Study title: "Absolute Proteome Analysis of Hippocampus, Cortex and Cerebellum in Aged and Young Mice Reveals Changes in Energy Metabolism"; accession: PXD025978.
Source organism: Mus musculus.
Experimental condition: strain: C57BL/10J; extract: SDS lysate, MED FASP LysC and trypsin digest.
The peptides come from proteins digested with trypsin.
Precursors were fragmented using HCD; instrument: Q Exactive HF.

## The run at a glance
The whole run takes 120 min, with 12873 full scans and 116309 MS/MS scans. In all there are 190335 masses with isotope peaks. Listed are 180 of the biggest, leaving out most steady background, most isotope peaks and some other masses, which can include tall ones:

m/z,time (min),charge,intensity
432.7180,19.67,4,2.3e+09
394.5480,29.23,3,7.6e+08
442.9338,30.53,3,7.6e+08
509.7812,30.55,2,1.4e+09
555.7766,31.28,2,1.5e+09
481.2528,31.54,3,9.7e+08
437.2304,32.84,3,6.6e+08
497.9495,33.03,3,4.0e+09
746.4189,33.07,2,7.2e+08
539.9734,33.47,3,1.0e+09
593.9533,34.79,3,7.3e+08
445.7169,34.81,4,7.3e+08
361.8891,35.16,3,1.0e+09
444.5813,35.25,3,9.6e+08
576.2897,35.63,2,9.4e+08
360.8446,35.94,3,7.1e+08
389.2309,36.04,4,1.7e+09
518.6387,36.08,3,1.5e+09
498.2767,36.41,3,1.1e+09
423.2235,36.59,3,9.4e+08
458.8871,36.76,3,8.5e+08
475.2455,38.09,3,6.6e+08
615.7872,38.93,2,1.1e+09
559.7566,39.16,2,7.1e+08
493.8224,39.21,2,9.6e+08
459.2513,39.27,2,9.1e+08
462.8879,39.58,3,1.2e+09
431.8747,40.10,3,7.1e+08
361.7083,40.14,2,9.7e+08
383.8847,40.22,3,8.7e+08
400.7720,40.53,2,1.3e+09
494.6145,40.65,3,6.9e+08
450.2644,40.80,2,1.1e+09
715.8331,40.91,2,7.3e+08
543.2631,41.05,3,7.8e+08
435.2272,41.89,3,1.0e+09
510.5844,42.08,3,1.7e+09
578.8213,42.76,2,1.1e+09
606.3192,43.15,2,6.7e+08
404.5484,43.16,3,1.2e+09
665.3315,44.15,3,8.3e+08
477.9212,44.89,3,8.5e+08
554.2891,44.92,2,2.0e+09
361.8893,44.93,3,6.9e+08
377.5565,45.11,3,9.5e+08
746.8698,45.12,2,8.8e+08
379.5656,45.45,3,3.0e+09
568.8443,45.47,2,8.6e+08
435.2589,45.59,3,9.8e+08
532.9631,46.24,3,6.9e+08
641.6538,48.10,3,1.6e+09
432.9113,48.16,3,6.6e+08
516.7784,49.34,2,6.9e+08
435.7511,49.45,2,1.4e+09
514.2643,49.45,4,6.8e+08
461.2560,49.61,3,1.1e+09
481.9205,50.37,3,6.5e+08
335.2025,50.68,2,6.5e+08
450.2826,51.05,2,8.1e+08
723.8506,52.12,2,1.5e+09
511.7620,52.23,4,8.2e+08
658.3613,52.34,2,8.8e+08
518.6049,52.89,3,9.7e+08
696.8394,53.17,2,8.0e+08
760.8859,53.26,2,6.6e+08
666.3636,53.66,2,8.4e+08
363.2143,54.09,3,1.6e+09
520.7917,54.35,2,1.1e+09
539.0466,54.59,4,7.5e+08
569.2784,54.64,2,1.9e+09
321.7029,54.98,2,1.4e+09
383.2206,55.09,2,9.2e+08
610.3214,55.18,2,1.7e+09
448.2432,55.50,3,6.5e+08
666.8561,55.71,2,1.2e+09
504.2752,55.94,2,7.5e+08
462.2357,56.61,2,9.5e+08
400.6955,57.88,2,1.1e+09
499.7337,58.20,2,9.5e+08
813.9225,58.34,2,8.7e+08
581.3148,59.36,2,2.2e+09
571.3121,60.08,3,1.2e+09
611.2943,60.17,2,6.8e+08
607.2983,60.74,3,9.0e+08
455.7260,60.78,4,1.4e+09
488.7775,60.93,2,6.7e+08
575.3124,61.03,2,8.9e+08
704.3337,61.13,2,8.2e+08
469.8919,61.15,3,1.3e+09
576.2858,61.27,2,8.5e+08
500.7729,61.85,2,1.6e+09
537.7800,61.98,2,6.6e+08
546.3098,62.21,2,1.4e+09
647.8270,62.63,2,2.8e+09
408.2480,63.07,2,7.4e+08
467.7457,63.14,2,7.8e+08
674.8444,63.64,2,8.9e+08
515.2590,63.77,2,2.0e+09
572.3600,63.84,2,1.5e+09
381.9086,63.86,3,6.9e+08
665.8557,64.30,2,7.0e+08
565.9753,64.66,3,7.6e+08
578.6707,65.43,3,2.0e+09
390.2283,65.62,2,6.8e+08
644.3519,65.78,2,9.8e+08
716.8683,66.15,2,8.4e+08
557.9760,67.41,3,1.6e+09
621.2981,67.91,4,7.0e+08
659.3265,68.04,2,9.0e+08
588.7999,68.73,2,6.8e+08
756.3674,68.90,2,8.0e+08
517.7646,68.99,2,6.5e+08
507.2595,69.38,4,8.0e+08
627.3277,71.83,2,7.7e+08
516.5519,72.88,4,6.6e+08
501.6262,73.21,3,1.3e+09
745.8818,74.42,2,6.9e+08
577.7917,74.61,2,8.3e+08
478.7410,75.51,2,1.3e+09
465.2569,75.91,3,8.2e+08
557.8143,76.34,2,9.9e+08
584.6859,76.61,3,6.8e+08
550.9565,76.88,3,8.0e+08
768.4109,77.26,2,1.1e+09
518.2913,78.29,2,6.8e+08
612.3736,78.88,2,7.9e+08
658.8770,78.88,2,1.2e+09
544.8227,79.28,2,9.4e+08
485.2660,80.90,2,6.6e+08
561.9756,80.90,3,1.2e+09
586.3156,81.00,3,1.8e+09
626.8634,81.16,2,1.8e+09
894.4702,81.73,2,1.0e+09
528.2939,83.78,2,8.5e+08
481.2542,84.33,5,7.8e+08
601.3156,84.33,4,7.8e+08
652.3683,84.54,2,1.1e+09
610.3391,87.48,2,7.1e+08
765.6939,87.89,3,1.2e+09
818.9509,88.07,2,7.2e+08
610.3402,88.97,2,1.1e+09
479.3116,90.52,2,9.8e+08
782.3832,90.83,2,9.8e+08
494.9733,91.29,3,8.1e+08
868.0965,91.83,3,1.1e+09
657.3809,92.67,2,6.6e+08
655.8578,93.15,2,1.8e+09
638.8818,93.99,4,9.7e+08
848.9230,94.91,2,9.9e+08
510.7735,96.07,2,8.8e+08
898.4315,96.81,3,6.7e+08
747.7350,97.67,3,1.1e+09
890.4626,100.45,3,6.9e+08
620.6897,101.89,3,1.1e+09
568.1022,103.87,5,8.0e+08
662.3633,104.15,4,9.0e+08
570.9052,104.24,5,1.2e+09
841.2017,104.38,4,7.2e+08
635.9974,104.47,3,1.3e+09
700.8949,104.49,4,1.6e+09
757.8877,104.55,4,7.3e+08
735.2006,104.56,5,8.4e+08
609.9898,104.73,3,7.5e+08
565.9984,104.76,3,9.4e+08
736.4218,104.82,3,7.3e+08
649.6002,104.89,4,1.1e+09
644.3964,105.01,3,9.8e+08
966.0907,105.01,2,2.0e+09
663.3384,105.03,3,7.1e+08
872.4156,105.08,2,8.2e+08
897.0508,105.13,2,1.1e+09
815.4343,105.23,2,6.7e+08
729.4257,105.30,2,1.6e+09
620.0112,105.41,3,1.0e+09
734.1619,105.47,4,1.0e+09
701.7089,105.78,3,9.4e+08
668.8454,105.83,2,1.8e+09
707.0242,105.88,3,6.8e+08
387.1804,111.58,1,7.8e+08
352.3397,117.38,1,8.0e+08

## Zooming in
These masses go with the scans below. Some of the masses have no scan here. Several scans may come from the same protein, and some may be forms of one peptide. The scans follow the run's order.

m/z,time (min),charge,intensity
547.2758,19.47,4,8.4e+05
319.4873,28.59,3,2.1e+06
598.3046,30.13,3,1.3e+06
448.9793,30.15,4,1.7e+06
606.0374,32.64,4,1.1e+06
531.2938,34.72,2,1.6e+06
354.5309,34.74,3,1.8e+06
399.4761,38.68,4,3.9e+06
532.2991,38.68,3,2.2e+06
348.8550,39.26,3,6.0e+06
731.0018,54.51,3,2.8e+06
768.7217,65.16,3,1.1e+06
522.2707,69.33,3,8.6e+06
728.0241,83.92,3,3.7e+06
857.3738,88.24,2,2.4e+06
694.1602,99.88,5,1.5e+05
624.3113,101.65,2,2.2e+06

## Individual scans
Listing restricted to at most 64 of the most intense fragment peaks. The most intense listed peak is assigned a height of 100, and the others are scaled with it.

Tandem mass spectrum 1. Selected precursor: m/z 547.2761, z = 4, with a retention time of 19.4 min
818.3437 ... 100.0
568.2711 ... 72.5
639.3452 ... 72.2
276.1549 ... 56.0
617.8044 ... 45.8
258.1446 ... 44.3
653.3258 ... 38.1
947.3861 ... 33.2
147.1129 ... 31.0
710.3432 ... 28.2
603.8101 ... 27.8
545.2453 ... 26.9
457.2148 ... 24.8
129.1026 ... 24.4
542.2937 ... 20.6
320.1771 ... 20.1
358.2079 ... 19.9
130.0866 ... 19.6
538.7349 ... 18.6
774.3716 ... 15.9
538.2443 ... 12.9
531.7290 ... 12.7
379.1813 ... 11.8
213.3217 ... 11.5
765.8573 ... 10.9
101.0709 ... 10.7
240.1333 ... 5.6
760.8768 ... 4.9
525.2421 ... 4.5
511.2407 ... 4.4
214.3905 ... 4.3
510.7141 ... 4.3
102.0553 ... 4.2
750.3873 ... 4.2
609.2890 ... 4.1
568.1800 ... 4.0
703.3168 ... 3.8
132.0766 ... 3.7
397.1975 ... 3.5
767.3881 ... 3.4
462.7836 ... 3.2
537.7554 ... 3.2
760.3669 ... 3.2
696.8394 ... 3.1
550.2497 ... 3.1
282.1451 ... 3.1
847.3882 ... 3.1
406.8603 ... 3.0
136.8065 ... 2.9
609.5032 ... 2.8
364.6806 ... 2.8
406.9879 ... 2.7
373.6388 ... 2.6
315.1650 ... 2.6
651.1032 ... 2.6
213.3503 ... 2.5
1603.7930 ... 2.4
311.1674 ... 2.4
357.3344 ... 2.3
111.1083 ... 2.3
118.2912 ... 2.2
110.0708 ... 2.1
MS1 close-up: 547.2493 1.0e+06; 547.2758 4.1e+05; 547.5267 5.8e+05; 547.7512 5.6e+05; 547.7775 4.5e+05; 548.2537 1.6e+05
Explained peaks: 101.0709 = imm Q, 110.0708 = imm H, 129.1026 = y1-H2O, 130.0866 = y1-NH3, 147.1129 = y1, 282.1451 = int PPS, 311.1674 = y7-H2O++, 320.1771 = y7++, 358.2079 = y4, 379.1813 = b10+++, 457.2148 = b4, 542.2937 = y6, 568.2711 = b10++, 609.2890 = b11-NH3++, 617.8044 = b11++, 639.3452 = y7, 653.3258 = b12++, 710.3432 = b13++, 765.8573 = b14-NH3++, 774.3716 = b14++
Best candidate: NRADHRSSPNVANQPPSPGGK
Estimated confidence: 99%

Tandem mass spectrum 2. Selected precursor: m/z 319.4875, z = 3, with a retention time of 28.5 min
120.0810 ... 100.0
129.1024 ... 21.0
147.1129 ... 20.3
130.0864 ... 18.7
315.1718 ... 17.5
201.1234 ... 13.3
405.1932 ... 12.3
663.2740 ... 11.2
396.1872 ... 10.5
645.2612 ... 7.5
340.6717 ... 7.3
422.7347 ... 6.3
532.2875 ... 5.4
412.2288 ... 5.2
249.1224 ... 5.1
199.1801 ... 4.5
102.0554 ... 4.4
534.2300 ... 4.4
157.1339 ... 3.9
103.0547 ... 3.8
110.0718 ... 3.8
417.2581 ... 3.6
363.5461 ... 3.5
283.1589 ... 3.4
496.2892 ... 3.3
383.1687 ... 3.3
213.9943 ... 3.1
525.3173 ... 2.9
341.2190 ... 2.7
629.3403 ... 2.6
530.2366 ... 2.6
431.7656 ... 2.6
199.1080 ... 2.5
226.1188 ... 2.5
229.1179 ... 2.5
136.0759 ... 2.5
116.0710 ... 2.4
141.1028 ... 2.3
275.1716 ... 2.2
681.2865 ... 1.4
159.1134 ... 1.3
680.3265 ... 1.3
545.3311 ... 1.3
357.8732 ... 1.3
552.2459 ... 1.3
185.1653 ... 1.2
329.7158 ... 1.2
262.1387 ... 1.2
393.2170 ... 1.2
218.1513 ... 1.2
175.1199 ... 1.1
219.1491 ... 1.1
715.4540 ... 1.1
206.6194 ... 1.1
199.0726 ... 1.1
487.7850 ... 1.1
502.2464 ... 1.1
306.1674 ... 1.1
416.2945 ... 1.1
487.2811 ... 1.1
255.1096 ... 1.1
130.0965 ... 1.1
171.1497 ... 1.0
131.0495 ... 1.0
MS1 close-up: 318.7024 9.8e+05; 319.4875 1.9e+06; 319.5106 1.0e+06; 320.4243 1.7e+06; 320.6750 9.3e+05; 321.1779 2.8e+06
Explained peaks: 102.0554 = imm E, 120.0810 = imm F, 129.1024 = y1-H2O, 130.0864 = y1-NH3, 147.1129 = y1, 249.1224 = a2, 262.1387 = y2, 283.1589 = y4++, 340.6717 = y5++, 396.1872 = y6-H2O++, 405.1932 = y6++, 530.2366 = b4-H2O, 534.2300 = int DRFD
Best candidate: FEDRFDK
Estimated confidence: 90%

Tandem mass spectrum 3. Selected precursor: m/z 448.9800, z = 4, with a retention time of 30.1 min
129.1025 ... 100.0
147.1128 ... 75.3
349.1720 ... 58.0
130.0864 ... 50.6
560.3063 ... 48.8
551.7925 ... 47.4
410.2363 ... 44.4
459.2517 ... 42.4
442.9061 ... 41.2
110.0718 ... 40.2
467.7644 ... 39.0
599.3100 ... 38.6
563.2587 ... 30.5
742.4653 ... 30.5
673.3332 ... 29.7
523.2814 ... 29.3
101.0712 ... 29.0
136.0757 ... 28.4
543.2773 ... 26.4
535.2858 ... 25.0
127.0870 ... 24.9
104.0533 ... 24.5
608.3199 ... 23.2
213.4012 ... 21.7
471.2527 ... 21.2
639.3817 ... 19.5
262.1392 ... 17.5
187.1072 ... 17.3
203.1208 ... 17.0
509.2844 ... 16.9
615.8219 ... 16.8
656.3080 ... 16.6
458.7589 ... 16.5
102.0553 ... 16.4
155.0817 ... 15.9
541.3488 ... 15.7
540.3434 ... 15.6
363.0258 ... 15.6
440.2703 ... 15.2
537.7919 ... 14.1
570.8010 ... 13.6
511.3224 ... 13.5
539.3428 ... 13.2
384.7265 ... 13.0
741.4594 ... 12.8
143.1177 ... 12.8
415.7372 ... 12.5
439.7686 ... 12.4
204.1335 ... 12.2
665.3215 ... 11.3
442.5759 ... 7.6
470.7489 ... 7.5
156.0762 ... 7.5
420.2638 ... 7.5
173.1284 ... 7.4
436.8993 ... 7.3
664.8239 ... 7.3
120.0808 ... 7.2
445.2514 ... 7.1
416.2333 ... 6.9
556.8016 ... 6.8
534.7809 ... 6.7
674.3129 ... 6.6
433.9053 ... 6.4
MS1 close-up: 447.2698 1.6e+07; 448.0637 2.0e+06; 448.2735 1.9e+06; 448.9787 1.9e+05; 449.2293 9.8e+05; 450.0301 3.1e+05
Explained peaks: 101.0712 = imm Q, 102.0553 = a1, 120.0808 = imm F, 129.1025 = y1-H2O, 130.0864 = y1-NH3, 147.1128 = y1, 262.1392 = y2, 349.1720 = y3, 415.7372 = b6++, 459.2517 = b7++, 523.2814 = b8++, 543.2773 = b9-NH3++, 551.7925 = b9++, 615.8219 = b10++, 664.8239 = b11-NH3++, 665.3215 = b11-NH3++ iso1, 673.3332 = b11++
Best candidate: ERQRLFSQGQDVSDK
Estimated confidence: 99%

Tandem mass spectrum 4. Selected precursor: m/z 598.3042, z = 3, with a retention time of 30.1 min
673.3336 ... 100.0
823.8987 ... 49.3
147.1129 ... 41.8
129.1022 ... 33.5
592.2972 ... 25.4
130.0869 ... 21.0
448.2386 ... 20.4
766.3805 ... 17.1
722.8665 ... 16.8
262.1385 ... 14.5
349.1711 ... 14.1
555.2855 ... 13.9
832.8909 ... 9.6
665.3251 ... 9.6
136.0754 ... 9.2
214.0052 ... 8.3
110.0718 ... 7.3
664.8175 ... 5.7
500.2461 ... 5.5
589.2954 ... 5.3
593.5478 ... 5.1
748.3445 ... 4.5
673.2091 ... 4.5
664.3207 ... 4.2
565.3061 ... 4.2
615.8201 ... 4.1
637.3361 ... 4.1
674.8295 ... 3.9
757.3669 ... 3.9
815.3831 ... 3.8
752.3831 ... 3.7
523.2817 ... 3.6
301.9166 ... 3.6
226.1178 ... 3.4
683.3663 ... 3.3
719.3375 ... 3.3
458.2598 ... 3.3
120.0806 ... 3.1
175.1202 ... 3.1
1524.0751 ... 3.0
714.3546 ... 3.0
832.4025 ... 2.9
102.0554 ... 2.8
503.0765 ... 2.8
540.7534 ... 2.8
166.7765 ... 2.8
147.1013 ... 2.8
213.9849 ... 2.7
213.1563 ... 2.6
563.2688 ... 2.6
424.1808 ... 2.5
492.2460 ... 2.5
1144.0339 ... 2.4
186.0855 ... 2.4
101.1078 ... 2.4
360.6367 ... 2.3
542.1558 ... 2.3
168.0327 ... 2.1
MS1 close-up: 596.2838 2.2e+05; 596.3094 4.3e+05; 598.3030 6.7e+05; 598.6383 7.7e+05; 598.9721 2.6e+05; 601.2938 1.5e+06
The same neutral mass as scan 3, at another charge and at about the same time. The peaks in common include scan 3's b8++, b10++, b11++, y1, y2 and y3.
Explained peaks: 101.1078 = imm K, 102.0554 = a1, 120.0806 = imm F, 129.1022 = y1-H2O, 130.0869 = y1-NH3, 147.1129 = y1, 186.0855 = int QG, 262.1385 = y2, 349.1711 = y3, 448.2386 = y4, 523.2817 = b8++, 555.2855 = y14+++, 563.2688 = y5, 592.2972 = p-H2O+++, 615.8201 = b10++, 664.3207 = b11-H2O++, 664.8175 = b11-NH3++, 673.3336 = b11++, 714.3546 = b12-NH3++, 722.8665 = b12++, 748.3445 = y7, 757.3669 = b13-H2O++, 766.3805 = b13++, 815.3831 = b14-NH3++, 823.8987 = b14++
Best candidate: ERQRLFSQGQDVSDK
Estimated confidence: 90%

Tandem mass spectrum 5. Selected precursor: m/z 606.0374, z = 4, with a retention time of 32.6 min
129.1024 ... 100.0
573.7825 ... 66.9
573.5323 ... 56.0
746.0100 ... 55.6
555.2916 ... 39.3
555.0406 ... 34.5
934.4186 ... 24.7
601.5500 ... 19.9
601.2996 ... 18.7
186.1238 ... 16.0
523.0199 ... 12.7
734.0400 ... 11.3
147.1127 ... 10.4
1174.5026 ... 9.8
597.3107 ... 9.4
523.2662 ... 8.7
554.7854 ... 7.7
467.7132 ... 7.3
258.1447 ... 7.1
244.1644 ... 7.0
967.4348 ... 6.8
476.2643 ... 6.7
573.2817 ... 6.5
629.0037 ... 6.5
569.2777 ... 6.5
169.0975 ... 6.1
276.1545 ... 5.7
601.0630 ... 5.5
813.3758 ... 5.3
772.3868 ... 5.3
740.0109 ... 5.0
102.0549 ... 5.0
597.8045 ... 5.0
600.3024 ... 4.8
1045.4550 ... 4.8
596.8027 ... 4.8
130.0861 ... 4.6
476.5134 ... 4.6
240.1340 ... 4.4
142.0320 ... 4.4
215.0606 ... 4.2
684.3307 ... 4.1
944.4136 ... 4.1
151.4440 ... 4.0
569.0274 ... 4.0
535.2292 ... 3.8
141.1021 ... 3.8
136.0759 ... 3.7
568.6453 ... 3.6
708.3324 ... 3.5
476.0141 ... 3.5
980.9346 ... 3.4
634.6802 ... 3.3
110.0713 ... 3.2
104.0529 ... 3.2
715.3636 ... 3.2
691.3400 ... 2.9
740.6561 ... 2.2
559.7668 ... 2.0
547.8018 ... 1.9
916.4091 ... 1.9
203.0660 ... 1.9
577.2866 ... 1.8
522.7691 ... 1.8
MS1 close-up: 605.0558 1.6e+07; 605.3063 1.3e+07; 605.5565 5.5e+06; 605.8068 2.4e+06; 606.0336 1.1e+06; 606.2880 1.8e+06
Explained peaks: 102.0549 = imm E, 104.0529 = imm M, 129.1024 = y1-H2O, 130.0861 = y1-NH3, 147.1127 = y1, 169.0975 = b2-NH3, 186.1238 = b2, 258.1447 = y2-H2O, 276.1545 = y2, 467.7132 = y8++, 555.2916 = int PTREA, 577.2866 = y5, 684.3307 = int PTREAE, 746.0100 = y19+++, 916.4091 = y8-H2O, 934.4186 = y8
Best candidate: GKPTREAEEMTEKPEMTAEEK
Estimated confidence: 90%

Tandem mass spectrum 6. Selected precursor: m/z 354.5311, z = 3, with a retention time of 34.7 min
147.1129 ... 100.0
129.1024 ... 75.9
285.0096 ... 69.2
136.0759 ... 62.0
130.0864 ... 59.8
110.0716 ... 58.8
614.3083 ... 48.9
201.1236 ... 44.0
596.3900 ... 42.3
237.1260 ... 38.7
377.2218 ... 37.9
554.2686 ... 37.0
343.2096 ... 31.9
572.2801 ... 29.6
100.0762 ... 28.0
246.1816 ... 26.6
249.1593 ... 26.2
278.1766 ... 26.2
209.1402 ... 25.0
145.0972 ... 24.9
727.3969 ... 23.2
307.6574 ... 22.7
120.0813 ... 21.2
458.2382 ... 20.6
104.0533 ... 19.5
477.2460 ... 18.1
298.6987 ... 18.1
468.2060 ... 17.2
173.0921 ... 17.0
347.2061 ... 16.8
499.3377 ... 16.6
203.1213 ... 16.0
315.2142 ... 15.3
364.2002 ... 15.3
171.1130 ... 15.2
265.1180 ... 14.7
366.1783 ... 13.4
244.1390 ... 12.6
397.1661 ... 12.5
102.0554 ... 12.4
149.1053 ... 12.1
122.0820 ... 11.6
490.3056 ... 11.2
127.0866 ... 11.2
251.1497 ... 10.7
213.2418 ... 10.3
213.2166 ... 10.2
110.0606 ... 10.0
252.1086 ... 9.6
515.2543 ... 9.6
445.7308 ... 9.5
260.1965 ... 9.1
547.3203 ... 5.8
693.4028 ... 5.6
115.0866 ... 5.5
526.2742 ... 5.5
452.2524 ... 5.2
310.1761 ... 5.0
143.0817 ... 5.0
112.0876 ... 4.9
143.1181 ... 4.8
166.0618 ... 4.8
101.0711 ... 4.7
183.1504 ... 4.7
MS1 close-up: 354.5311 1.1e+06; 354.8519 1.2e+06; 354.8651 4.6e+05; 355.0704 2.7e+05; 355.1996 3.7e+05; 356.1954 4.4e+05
Explained peaks: 104.0533 = imm M, 112.0876 = imm R-NH3, 129.1024 = y1-H2O, 130.0864 = y1-NH3, 147.1129 = y1, 244.1390 = b2, 246.1816 = y2, 315.2142 = a3, 343.2096 = b3, 377.2218 = y3, 458.2382 = b4, 490.3056 = y4, 515.2543 = b5, 547.3203 = y5, 554.2686 = b6-H2O, 572.2801 = b6
Best candidate: RSVDGGLMVK
Estimated confidence: 99%

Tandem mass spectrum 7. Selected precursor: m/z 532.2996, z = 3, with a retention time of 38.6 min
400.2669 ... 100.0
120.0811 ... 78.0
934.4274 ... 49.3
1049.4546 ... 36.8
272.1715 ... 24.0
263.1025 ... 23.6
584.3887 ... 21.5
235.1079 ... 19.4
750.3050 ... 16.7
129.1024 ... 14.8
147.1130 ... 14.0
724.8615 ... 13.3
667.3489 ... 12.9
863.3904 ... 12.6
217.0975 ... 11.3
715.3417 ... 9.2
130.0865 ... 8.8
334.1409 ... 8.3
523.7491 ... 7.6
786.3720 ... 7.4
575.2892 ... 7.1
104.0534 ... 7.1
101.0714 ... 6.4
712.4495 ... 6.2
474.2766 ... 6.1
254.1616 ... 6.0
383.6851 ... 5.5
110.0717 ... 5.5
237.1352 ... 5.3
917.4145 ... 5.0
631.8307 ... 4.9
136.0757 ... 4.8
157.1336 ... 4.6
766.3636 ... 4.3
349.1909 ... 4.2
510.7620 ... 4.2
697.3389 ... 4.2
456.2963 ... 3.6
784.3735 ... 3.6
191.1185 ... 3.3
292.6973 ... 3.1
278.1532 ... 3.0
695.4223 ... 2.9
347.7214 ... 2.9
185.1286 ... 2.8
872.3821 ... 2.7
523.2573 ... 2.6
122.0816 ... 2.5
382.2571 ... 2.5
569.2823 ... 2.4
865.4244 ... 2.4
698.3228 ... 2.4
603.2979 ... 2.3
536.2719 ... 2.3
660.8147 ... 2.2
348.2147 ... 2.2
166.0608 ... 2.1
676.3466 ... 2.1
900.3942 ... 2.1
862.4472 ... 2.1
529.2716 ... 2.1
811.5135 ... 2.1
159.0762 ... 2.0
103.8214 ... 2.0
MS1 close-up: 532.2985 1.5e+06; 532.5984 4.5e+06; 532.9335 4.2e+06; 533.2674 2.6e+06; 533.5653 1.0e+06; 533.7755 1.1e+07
Explained peaks: 101.0714 = imm Q, 110.0717 = imm H, 120.0811 = imm F, 129.1024 = y1-H2O, 130.0865 = y1-NH3, 147.1130 = y1, 237.1352 = b2, 292.6973 = y5++, 348.2147 = y6-NH3++, 383.6851 = b7-H2O++, 569.2823 = b5, 584.3887 = y5, 695.4223 = y6-NH3, 697.3389 = b6, 712.4495 = y6, 766.3636 = b7-H2O, 784.3735 = b7, 811.5135 = y7, 865.4244 = b8-H2O
Best candidate: VHFANQSVQPLARK
Estimated confidence: 99%

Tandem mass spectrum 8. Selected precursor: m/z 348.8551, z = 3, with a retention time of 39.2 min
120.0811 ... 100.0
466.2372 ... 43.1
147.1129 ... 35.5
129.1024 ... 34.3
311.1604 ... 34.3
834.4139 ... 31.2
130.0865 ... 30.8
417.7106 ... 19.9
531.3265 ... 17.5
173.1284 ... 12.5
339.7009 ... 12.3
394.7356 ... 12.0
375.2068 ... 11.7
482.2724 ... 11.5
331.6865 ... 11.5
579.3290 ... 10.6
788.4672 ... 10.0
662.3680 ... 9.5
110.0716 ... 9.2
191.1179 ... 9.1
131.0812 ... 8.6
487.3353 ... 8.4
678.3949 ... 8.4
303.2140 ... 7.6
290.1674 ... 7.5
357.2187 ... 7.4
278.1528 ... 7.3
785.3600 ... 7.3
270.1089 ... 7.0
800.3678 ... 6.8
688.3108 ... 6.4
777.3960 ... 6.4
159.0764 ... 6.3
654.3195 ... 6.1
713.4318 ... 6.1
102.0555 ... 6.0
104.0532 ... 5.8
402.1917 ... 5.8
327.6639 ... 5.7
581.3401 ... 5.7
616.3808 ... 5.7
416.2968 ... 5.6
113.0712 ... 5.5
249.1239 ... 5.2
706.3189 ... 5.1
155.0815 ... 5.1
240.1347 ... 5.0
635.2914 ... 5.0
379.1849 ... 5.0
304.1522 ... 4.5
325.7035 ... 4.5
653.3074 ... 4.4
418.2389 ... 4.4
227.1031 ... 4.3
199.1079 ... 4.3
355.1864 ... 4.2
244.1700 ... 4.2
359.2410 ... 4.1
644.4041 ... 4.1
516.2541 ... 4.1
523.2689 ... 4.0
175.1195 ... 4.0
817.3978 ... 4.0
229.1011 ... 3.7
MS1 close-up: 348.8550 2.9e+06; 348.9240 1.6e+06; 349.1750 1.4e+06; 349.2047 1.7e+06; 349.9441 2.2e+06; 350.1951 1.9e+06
Explained peaks: 104.0532 = imm M, 129.1024 = y1-H2O, 130.0865 = y1-NH3, 147.1129 = y1, 270.1089 = int PGD, 278.1528 = y2, 311.1604 = y8+++, 327.6639 = b6++, 331.6865 = y5++, 417.7106 = y7++, 466.2372 = y8++, 654.3195 = b6, 662.3680 = y5, 777.3960 = y6, 834.4139 = y7
Best candidate: LPGDDRLMK
Estimated confidence: 99%

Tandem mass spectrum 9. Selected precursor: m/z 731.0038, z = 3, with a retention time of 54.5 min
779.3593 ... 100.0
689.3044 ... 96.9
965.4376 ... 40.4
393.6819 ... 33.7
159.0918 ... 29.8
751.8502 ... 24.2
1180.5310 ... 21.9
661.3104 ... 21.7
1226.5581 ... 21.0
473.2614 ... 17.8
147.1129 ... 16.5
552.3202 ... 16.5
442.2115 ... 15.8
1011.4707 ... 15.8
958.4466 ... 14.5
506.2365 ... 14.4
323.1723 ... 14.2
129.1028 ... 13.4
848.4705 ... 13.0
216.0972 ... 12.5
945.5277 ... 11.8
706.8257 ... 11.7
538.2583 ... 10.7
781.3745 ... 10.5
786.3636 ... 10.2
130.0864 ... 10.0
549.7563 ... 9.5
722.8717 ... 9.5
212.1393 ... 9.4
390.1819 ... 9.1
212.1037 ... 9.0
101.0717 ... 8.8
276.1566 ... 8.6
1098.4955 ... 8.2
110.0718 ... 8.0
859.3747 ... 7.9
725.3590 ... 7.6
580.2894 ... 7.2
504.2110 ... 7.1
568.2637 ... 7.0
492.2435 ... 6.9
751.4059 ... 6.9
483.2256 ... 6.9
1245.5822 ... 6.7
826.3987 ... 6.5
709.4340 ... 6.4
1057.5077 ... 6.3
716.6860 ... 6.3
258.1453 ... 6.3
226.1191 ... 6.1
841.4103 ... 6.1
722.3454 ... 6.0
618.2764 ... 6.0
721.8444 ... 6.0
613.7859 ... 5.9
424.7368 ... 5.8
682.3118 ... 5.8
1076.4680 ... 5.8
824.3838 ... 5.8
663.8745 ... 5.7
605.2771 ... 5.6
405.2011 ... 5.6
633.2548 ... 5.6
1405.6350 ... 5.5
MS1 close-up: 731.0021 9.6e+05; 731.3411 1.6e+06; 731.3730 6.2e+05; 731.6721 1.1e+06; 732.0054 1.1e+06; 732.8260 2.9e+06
Explained peaks: 101.0717 = imm Q, 129.1028 = y1-H2O, 130.0864 = y1-NH3, 147.1129 = y1, 159.0918 = imm W, 212.1037 = int PN, 216.0972 = b2, 226.1191 = int PQ, 258.1453 = y2-H2O, 276.1566 = y2, 323.1723 = int PPQ, 390.1819 = y6++, 393.6819 = b7++, 405.2011 = y3, 442.2115 = b8++, 483.2256 = y7++, 504.2110 = int PNYE, 506.2365 = b9++, 549.7563 = b10++, 568.2637 = y4, 605.2771 = b11-NH3++, 613.7859 = b11++, 618.2764 = b5, 633.2548 = int PNYEE, 661.3104 = a6, 682.3118 = y5, 689.3044 = b6, 706.8257 = b12++, 751.8502 = y12++, 779.3593 = y6, 786.3636 = b7, 965.4376 = y7, 1011.4707 = b9, 1076.4680 = y8-NH3, 1098.4955 = b10, 1180.5310 = y9, 1226.5581 = b11, 1405.6350 = y11
Best candidate: SQDRMAPPQSQWPNYEEK
Estimated confidence: 99%

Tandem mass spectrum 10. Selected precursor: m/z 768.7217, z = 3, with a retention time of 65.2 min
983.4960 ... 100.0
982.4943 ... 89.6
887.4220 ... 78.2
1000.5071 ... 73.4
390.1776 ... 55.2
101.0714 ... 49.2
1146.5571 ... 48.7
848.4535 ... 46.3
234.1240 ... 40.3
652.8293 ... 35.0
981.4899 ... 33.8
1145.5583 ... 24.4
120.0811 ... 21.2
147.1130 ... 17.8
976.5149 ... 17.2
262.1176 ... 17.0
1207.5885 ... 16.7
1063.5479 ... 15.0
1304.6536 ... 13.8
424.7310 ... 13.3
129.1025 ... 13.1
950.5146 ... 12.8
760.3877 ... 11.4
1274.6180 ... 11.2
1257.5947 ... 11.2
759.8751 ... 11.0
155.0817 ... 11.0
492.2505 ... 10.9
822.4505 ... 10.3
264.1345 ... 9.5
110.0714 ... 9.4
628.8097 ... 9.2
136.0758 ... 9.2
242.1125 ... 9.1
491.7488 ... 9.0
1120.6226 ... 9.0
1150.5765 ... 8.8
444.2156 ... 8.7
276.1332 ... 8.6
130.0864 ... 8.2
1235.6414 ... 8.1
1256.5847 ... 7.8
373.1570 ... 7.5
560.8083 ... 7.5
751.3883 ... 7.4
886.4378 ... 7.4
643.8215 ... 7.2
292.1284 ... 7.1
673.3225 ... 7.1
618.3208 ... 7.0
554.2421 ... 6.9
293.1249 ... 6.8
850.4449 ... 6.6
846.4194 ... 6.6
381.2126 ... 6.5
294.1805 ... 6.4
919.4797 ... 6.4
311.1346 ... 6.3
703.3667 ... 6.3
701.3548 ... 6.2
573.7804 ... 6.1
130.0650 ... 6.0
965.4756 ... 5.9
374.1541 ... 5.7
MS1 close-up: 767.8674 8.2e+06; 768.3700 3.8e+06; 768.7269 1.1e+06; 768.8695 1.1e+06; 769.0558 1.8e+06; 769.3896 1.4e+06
Explained peaks: 101.0714 = imm Q, 120.0811 = imm F, 129.1025 = y1-H2O, 130.0864 = y1-NH3, 147.1130 = y1, 155.0817 = int PG, 242.1125 = int PGS, 294.1805 = y2, 424.7310 = y7++, 444.2156 = b8++, 491.7488 = b9-H2O++, 492.2505 = b9-NH3++, 643.8215 = y13-H2O++, 652.8293 = y13++, 701.3548 = b6, 751.3883 = y6, 848.4535 = y7, 887.4220 = b8, 919.4797 = y8, 976.5149 = y9, 982.4943 = b9-H2O, 983.4960 = b9-NH3, 1000.5071 = b9, 1063.5479 = y10, 1150.5765 = y11, 1207.5885 = y12, 1304.6536 = y13
Best candidate: LTRSQDADLPGSSGAPENLTFK
Estimated confidence: 99%

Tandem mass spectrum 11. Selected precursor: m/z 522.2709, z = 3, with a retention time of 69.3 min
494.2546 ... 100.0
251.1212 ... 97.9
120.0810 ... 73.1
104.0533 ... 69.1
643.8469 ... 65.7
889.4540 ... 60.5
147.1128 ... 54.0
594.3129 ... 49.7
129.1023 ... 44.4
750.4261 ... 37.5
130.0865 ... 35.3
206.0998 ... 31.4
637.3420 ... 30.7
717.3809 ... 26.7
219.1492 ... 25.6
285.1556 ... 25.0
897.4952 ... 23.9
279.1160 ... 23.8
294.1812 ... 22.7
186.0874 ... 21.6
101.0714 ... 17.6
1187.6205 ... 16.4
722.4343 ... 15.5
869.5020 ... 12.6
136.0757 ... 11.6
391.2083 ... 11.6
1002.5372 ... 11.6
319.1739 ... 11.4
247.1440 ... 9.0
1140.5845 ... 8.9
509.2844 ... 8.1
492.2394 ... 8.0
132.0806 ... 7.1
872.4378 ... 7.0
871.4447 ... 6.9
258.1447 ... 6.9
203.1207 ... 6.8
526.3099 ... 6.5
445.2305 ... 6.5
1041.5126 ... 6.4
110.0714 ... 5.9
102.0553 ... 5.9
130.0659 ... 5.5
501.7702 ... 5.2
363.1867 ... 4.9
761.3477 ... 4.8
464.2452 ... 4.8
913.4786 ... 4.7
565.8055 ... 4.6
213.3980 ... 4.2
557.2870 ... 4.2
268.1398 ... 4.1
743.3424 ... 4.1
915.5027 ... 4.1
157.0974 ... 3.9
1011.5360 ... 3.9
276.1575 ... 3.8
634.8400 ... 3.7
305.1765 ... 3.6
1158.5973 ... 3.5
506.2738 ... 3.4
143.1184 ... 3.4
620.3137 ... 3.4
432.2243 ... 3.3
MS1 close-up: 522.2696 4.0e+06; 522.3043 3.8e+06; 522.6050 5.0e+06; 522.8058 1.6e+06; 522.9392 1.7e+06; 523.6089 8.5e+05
Explained peaks: 101.0714 = imm Q, 102.0553 = imm E, 104.0533 = imm M, 120.0810 = imm F, 129.1023 = y1-H2O, 130.0659 = y2-NH3++, 130.0865 = y1-NH3, 147.1128 = y1, 157.0974 = int VG, 186.0874 = int GQ, 219.1492 = int FV-CO, 247.1440 = int FV, 251.1212 = a2, 258.1447 = y2-H2O, 276.1575 = y2, 279.1160 = b2, 285.1556 = int VGQ, 363.1867 = y3, 432.2243 = int FVGQ, 445.2305 = y7++, 501.7702 = y8++, 557.2870 = y9-NH3++, 565.8055 = y9++, 594.3129 = y10++, 634.8400 = y11-H2O++, 643.8469 = y11++, 717.3809 = y12++, 743.3424 = int PRSWSE, 871.4447 = y7-H2O, 889.4540 = y7, 1002.5372 = y8, 1187.6205 = y10
Best candidate: MFVGQIPRSWSEK
Estimated confidence: 99%

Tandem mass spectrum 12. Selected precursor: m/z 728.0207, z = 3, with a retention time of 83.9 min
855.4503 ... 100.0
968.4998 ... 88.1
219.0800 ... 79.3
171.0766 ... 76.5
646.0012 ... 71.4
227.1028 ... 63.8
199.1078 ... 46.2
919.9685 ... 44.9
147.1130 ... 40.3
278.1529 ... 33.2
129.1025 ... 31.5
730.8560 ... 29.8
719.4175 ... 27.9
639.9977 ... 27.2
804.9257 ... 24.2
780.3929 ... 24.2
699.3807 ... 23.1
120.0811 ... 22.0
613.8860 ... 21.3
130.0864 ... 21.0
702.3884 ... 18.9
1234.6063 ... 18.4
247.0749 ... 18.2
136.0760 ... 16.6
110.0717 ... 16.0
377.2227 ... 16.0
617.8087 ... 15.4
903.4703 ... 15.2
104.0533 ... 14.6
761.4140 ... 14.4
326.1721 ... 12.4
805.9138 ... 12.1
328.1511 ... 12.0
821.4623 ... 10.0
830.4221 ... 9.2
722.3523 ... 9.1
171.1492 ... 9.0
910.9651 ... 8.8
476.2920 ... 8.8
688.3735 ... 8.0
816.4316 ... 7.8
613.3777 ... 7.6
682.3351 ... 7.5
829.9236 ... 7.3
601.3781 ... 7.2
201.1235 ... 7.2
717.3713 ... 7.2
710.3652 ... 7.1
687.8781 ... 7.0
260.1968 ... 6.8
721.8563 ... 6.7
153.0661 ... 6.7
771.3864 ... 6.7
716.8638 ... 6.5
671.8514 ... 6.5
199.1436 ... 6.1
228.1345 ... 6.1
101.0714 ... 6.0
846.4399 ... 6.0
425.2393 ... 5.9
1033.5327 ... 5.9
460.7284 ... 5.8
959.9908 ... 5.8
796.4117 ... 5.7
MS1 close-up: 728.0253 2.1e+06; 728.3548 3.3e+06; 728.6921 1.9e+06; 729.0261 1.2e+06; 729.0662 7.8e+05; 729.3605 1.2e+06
Explained peaks: 104.0533 = imm M, 120.0811 = imm F, 129.1025 = y1-H2O, 130.0864 = y1-NH3, 147.1130 = y1, 171.1492 = int VV-CO, 199.1078 = int PE-CO, 199.1436 = int VV, 201.1235 = int IS, 219.0800 = a2, 227.1028 = int PE, 247.0749 = b2, 278.1529 = y2, 326.1721 = int PEV, 328.1511 = int PET, 377.2227 = y3, 425.2393 = int PEVV, 476.2920 = y4, 646.0012 = y17+++, 687.8781 = y12++, 688.3735 = y12++ iso1, 702.3884 = y6, 722.3523 = p-NH3+++, 761.4140 = y13++, 796.4117 = y14-NH3++, 804.9257 = y14++, 816.4316 = y7, 846.4399 = y15-H2O++, 855.4503 = y15++, 903.4703 = y8, 910.9651 = y16-H2O++, 919.9685 = y16++, 959.9908 = y17-NH3++, 968.4998 = y17++
Best candidate: DMPETSFTRTISNPEVVMK
Estimated confidence: 99%

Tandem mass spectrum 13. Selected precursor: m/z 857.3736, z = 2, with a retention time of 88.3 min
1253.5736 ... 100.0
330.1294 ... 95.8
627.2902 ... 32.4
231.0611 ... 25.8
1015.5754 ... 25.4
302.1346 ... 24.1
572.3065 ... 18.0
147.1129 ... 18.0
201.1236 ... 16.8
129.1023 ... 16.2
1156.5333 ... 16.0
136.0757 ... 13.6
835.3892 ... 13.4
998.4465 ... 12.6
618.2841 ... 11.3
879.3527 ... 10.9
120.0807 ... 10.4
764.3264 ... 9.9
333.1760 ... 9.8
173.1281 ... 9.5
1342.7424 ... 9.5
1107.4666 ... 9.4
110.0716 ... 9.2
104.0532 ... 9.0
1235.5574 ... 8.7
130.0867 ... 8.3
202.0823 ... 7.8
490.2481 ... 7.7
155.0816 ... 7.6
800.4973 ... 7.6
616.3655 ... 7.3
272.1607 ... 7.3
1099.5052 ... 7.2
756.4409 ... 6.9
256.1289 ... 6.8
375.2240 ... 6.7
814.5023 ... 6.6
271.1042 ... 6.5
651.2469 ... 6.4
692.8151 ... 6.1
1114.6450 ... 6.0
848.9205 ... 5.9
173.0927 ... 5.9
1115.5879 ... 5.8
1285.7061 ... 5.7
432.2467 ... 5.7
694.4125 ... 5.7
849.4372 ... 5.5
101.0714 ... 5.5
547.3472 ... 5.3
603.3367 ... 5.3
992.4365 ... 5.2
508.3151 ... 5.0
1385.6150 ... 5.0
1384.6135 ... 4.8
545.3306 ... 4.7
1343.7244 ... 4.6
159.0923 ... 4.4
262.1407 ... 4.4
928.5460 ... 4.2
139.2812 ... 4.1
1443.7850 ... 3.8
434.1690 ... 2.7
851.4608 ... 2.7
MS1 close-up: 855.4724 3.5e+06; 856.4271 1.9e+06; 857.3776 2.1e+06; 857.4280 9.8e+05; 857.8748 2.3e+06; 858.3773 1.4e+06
Explained peaks: 104.0532 = imm M, 129.1023 = y1-H2O, 130.0867 = y1-NH3, 136.0757 = imm Y, 147.1129 = y1, 155.0816 = int PG, 231.0611 = b2, 256.1289 = int PGT, 262.1407 = y2, 302.1346 = a3, 330.1294 = b3, 375.2240 = y3, 490.2481 = y4, 603.3367 = y5, 618.2841 = y11-H2O++, 627.2902 = y11++, 651.2469 = int PGTYCE, 692.8151 = y12++, 835.3892 = y7, 879.3527 = b8, 998.4465 = y8, 1099.5052 = y9, 1156.5333 = y10, 1235.5574 = y11-H2O, 1253.5736 = y11, 1384.6135 = y12, 1385.6150 = y12 iso1
Best candidate: DDVMPGTYCEIDLDK
Estimated confidence: 99%

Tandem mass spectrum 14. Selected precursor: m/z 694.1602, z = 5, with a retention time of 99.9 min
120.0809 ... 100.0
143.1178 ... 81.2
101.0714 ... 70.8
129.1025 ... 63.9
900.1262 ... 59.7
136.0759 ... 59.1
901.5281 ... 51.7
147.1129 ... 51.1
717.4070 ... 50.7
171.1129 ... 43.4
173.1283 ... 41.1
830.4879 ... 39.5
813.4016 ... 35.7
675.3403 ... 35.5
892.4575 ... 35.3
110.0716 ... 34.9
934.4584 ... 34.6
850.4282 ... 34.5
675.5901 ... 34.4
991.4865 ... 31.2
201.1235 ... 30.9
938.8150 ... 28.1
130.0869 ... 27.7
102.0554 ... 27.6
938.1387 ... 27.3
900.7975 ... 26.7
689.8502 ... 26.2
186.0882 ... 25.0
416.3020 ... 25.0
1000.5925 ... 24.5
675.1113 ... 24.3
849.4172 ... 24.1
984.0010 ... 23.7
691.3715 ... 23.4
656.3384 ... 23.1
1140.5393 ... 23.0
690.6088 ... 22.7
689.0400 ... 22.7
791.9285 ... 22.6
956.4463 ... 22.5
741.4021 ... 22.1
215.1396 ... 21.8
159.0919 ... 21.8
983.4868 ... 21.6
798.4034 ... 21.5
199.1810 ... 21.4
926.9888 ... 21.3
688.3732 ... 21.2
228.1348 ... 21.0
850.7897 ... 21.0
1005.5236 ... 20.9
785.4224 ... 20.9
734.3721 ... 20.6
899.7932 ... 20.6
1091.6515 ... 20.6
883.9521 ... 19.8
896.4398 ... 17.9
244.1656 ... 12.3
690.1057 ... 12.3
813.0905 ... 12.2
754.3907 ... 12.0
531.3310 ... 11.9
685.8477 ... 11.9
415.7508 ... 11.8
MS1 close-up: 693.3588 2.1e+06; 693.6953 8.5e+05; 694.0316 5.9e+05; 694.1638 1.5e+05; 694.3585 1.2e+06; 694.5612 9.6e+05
Explained peaks: 101.0714 = imm Q, 102.0554 = imm E, 110.0716 = imm H, 120.0809 = imm F, 129.1025 = y1-H2O, 130.0869 = y1-NH3, 136.0759 = imm Y, 143.1178 = a2, 147.1129 = y1, 159.0919 = imm W, 171.1129 = b2, 415.7508 = y6++, 416.3020 = y3, 531.3310 = y4, 717.4070 = y5, 813.0905 = y20+++, 830.4879 = y6, 850.4282 = b9-NH3, 899.7932 = y22+++, 900.1262 = y22+++ iso1, 901.5281 = y7, 938.1387 = y23+++, 1000.5925 = y8
Best candidate: AVQGVTVDPYFHDRVASFYEGQVAIWDLRK
Estimated confidence: 90%

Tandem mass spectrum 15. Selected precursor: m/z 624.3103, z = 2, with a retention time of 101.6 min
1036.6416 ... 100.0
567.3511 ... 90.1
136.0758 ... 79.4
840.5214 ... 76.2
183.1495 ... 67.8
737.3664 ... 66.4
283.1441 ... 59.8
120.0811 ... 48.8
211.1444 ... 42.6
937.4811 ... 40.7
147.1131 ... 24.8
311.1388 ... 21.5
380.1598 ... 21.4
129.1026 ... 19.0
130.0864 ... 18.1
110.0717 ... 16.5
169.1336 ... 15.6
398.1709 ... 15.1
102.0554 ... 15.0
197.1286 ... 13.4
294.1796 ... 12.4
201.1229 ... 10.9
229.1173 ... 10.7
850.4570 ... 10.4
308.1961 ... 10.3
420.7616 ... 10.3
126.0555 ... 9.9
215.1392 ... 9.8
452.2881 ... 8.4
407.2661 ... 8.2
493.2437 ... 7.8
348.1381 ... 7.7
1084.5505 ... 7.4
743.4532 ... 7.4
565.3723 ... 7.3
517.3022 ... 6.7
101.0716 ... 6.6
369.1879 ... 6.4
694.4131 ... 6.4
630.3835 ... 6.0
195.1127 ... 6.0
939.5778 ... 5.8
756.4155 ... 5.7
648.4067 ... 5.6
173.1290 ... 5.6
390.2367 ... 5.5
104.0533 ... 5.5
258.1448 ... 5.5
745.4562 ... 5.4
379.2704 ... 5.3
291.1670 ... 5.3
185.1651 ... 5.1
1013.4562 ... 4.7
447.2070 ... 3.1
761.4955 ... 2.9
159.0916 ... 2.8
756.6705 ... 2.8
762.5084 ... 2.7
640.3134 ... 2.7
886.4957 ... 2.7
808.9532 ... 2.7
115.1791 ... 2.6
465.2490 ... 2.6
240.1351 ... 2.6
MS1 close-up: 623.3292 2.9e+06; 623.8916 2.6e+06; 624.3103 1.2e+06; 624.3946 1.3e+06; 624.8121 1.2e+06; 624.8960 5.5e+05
Explained peaks: 120.0811 = imm F, 129.1026 = y1-H2O, 130.0864 = y1-NH3, 136.0758 = imm Y, 147.1131 = y1, 283.1441 = a2, 291.1670 = y3, 311.1388 = b2, 348.1381 = int PFC, 369.1879 = y7++, 380.1598 = b3-H2O, 390.2367 = y4, 398.1709 = b3, 447.2070 = int PFCV, 493.2437 = y5, 640.3134 = y6, 737.3664 = y7, 850.4570 = y8, 937.4811 = y9, 1084.5505 = y10
Best candidate: YFSLPFCVGSK
Estimated confidence: 99%

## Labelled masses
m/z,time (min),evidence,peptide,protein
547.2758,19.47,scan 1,NRADHRSSPNVANQPPSPGGK,Afdn
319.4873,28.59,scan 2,FEDRFDK,Tm9sf3
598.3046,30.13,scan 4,ERQRLFSQGQDVSDK,Afdn
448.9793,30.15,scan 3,ERQRLFSQGQDVSDK,Afdn
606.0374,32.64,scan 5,GKPTREAEEMTEKPEMTAEEK,Cfap36
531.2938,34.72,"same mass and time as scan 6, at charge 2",RSVDGGLMVK,Afdn
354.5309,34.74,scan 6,RSVDGGLMVK,Afdn
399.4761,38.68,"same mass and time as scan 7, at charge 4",VHFANQSVQPLARK,Cfap36
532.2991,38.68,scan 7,VHFANQSVQPLARK,Cfap36
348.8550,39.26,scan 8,LPGDDRLMK,Afdn
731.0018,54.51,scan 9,SQDRMAPPQSQWPNYEEK,Afdn
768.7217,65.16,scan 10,LTRSQDADLPGSSGAPENLTFK,Afdn
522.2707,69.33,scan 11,MFVGQIPRSWSEK,Celf2
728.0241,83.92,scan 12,DMPETSFTRTISNPEVVMK,Afdn
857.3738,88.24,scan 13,DDVMPGTYCEIDLDK,Tm9sf3
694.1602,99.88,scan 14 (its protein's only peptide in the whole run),AVQGVTVDPYFHDRVASFYEGQVAIWDLRK,Mios (rests on one peptide)
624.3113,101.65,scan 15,YFSLPFCVGSK,Tm9sf3

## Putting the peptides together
- Scans 1, 3, 4, 6, 8, 9, 10 and 12: 7 peptides of Afadin (Afdn, Q9QZQ1). These scans cover residues 205-223, 511-520, 1157-1186, 1238-1255 and 1767-1803 of its 1820 residues.
- Scans 2, 13 and 15: 3 peptides of Transmembrane 9 superfamily member 3 (Tm9sf3, Q9ET30). These scans cover residues 58-68, 98-112 and 202-208 of its 587 residues.
- Scans 5 and 7: 2 peptides of Cilia- and flagella-associated protein 36 (Cfap36, Q8C6E0). These scans cover residues 217-230 and 303-323 of its 343 residues.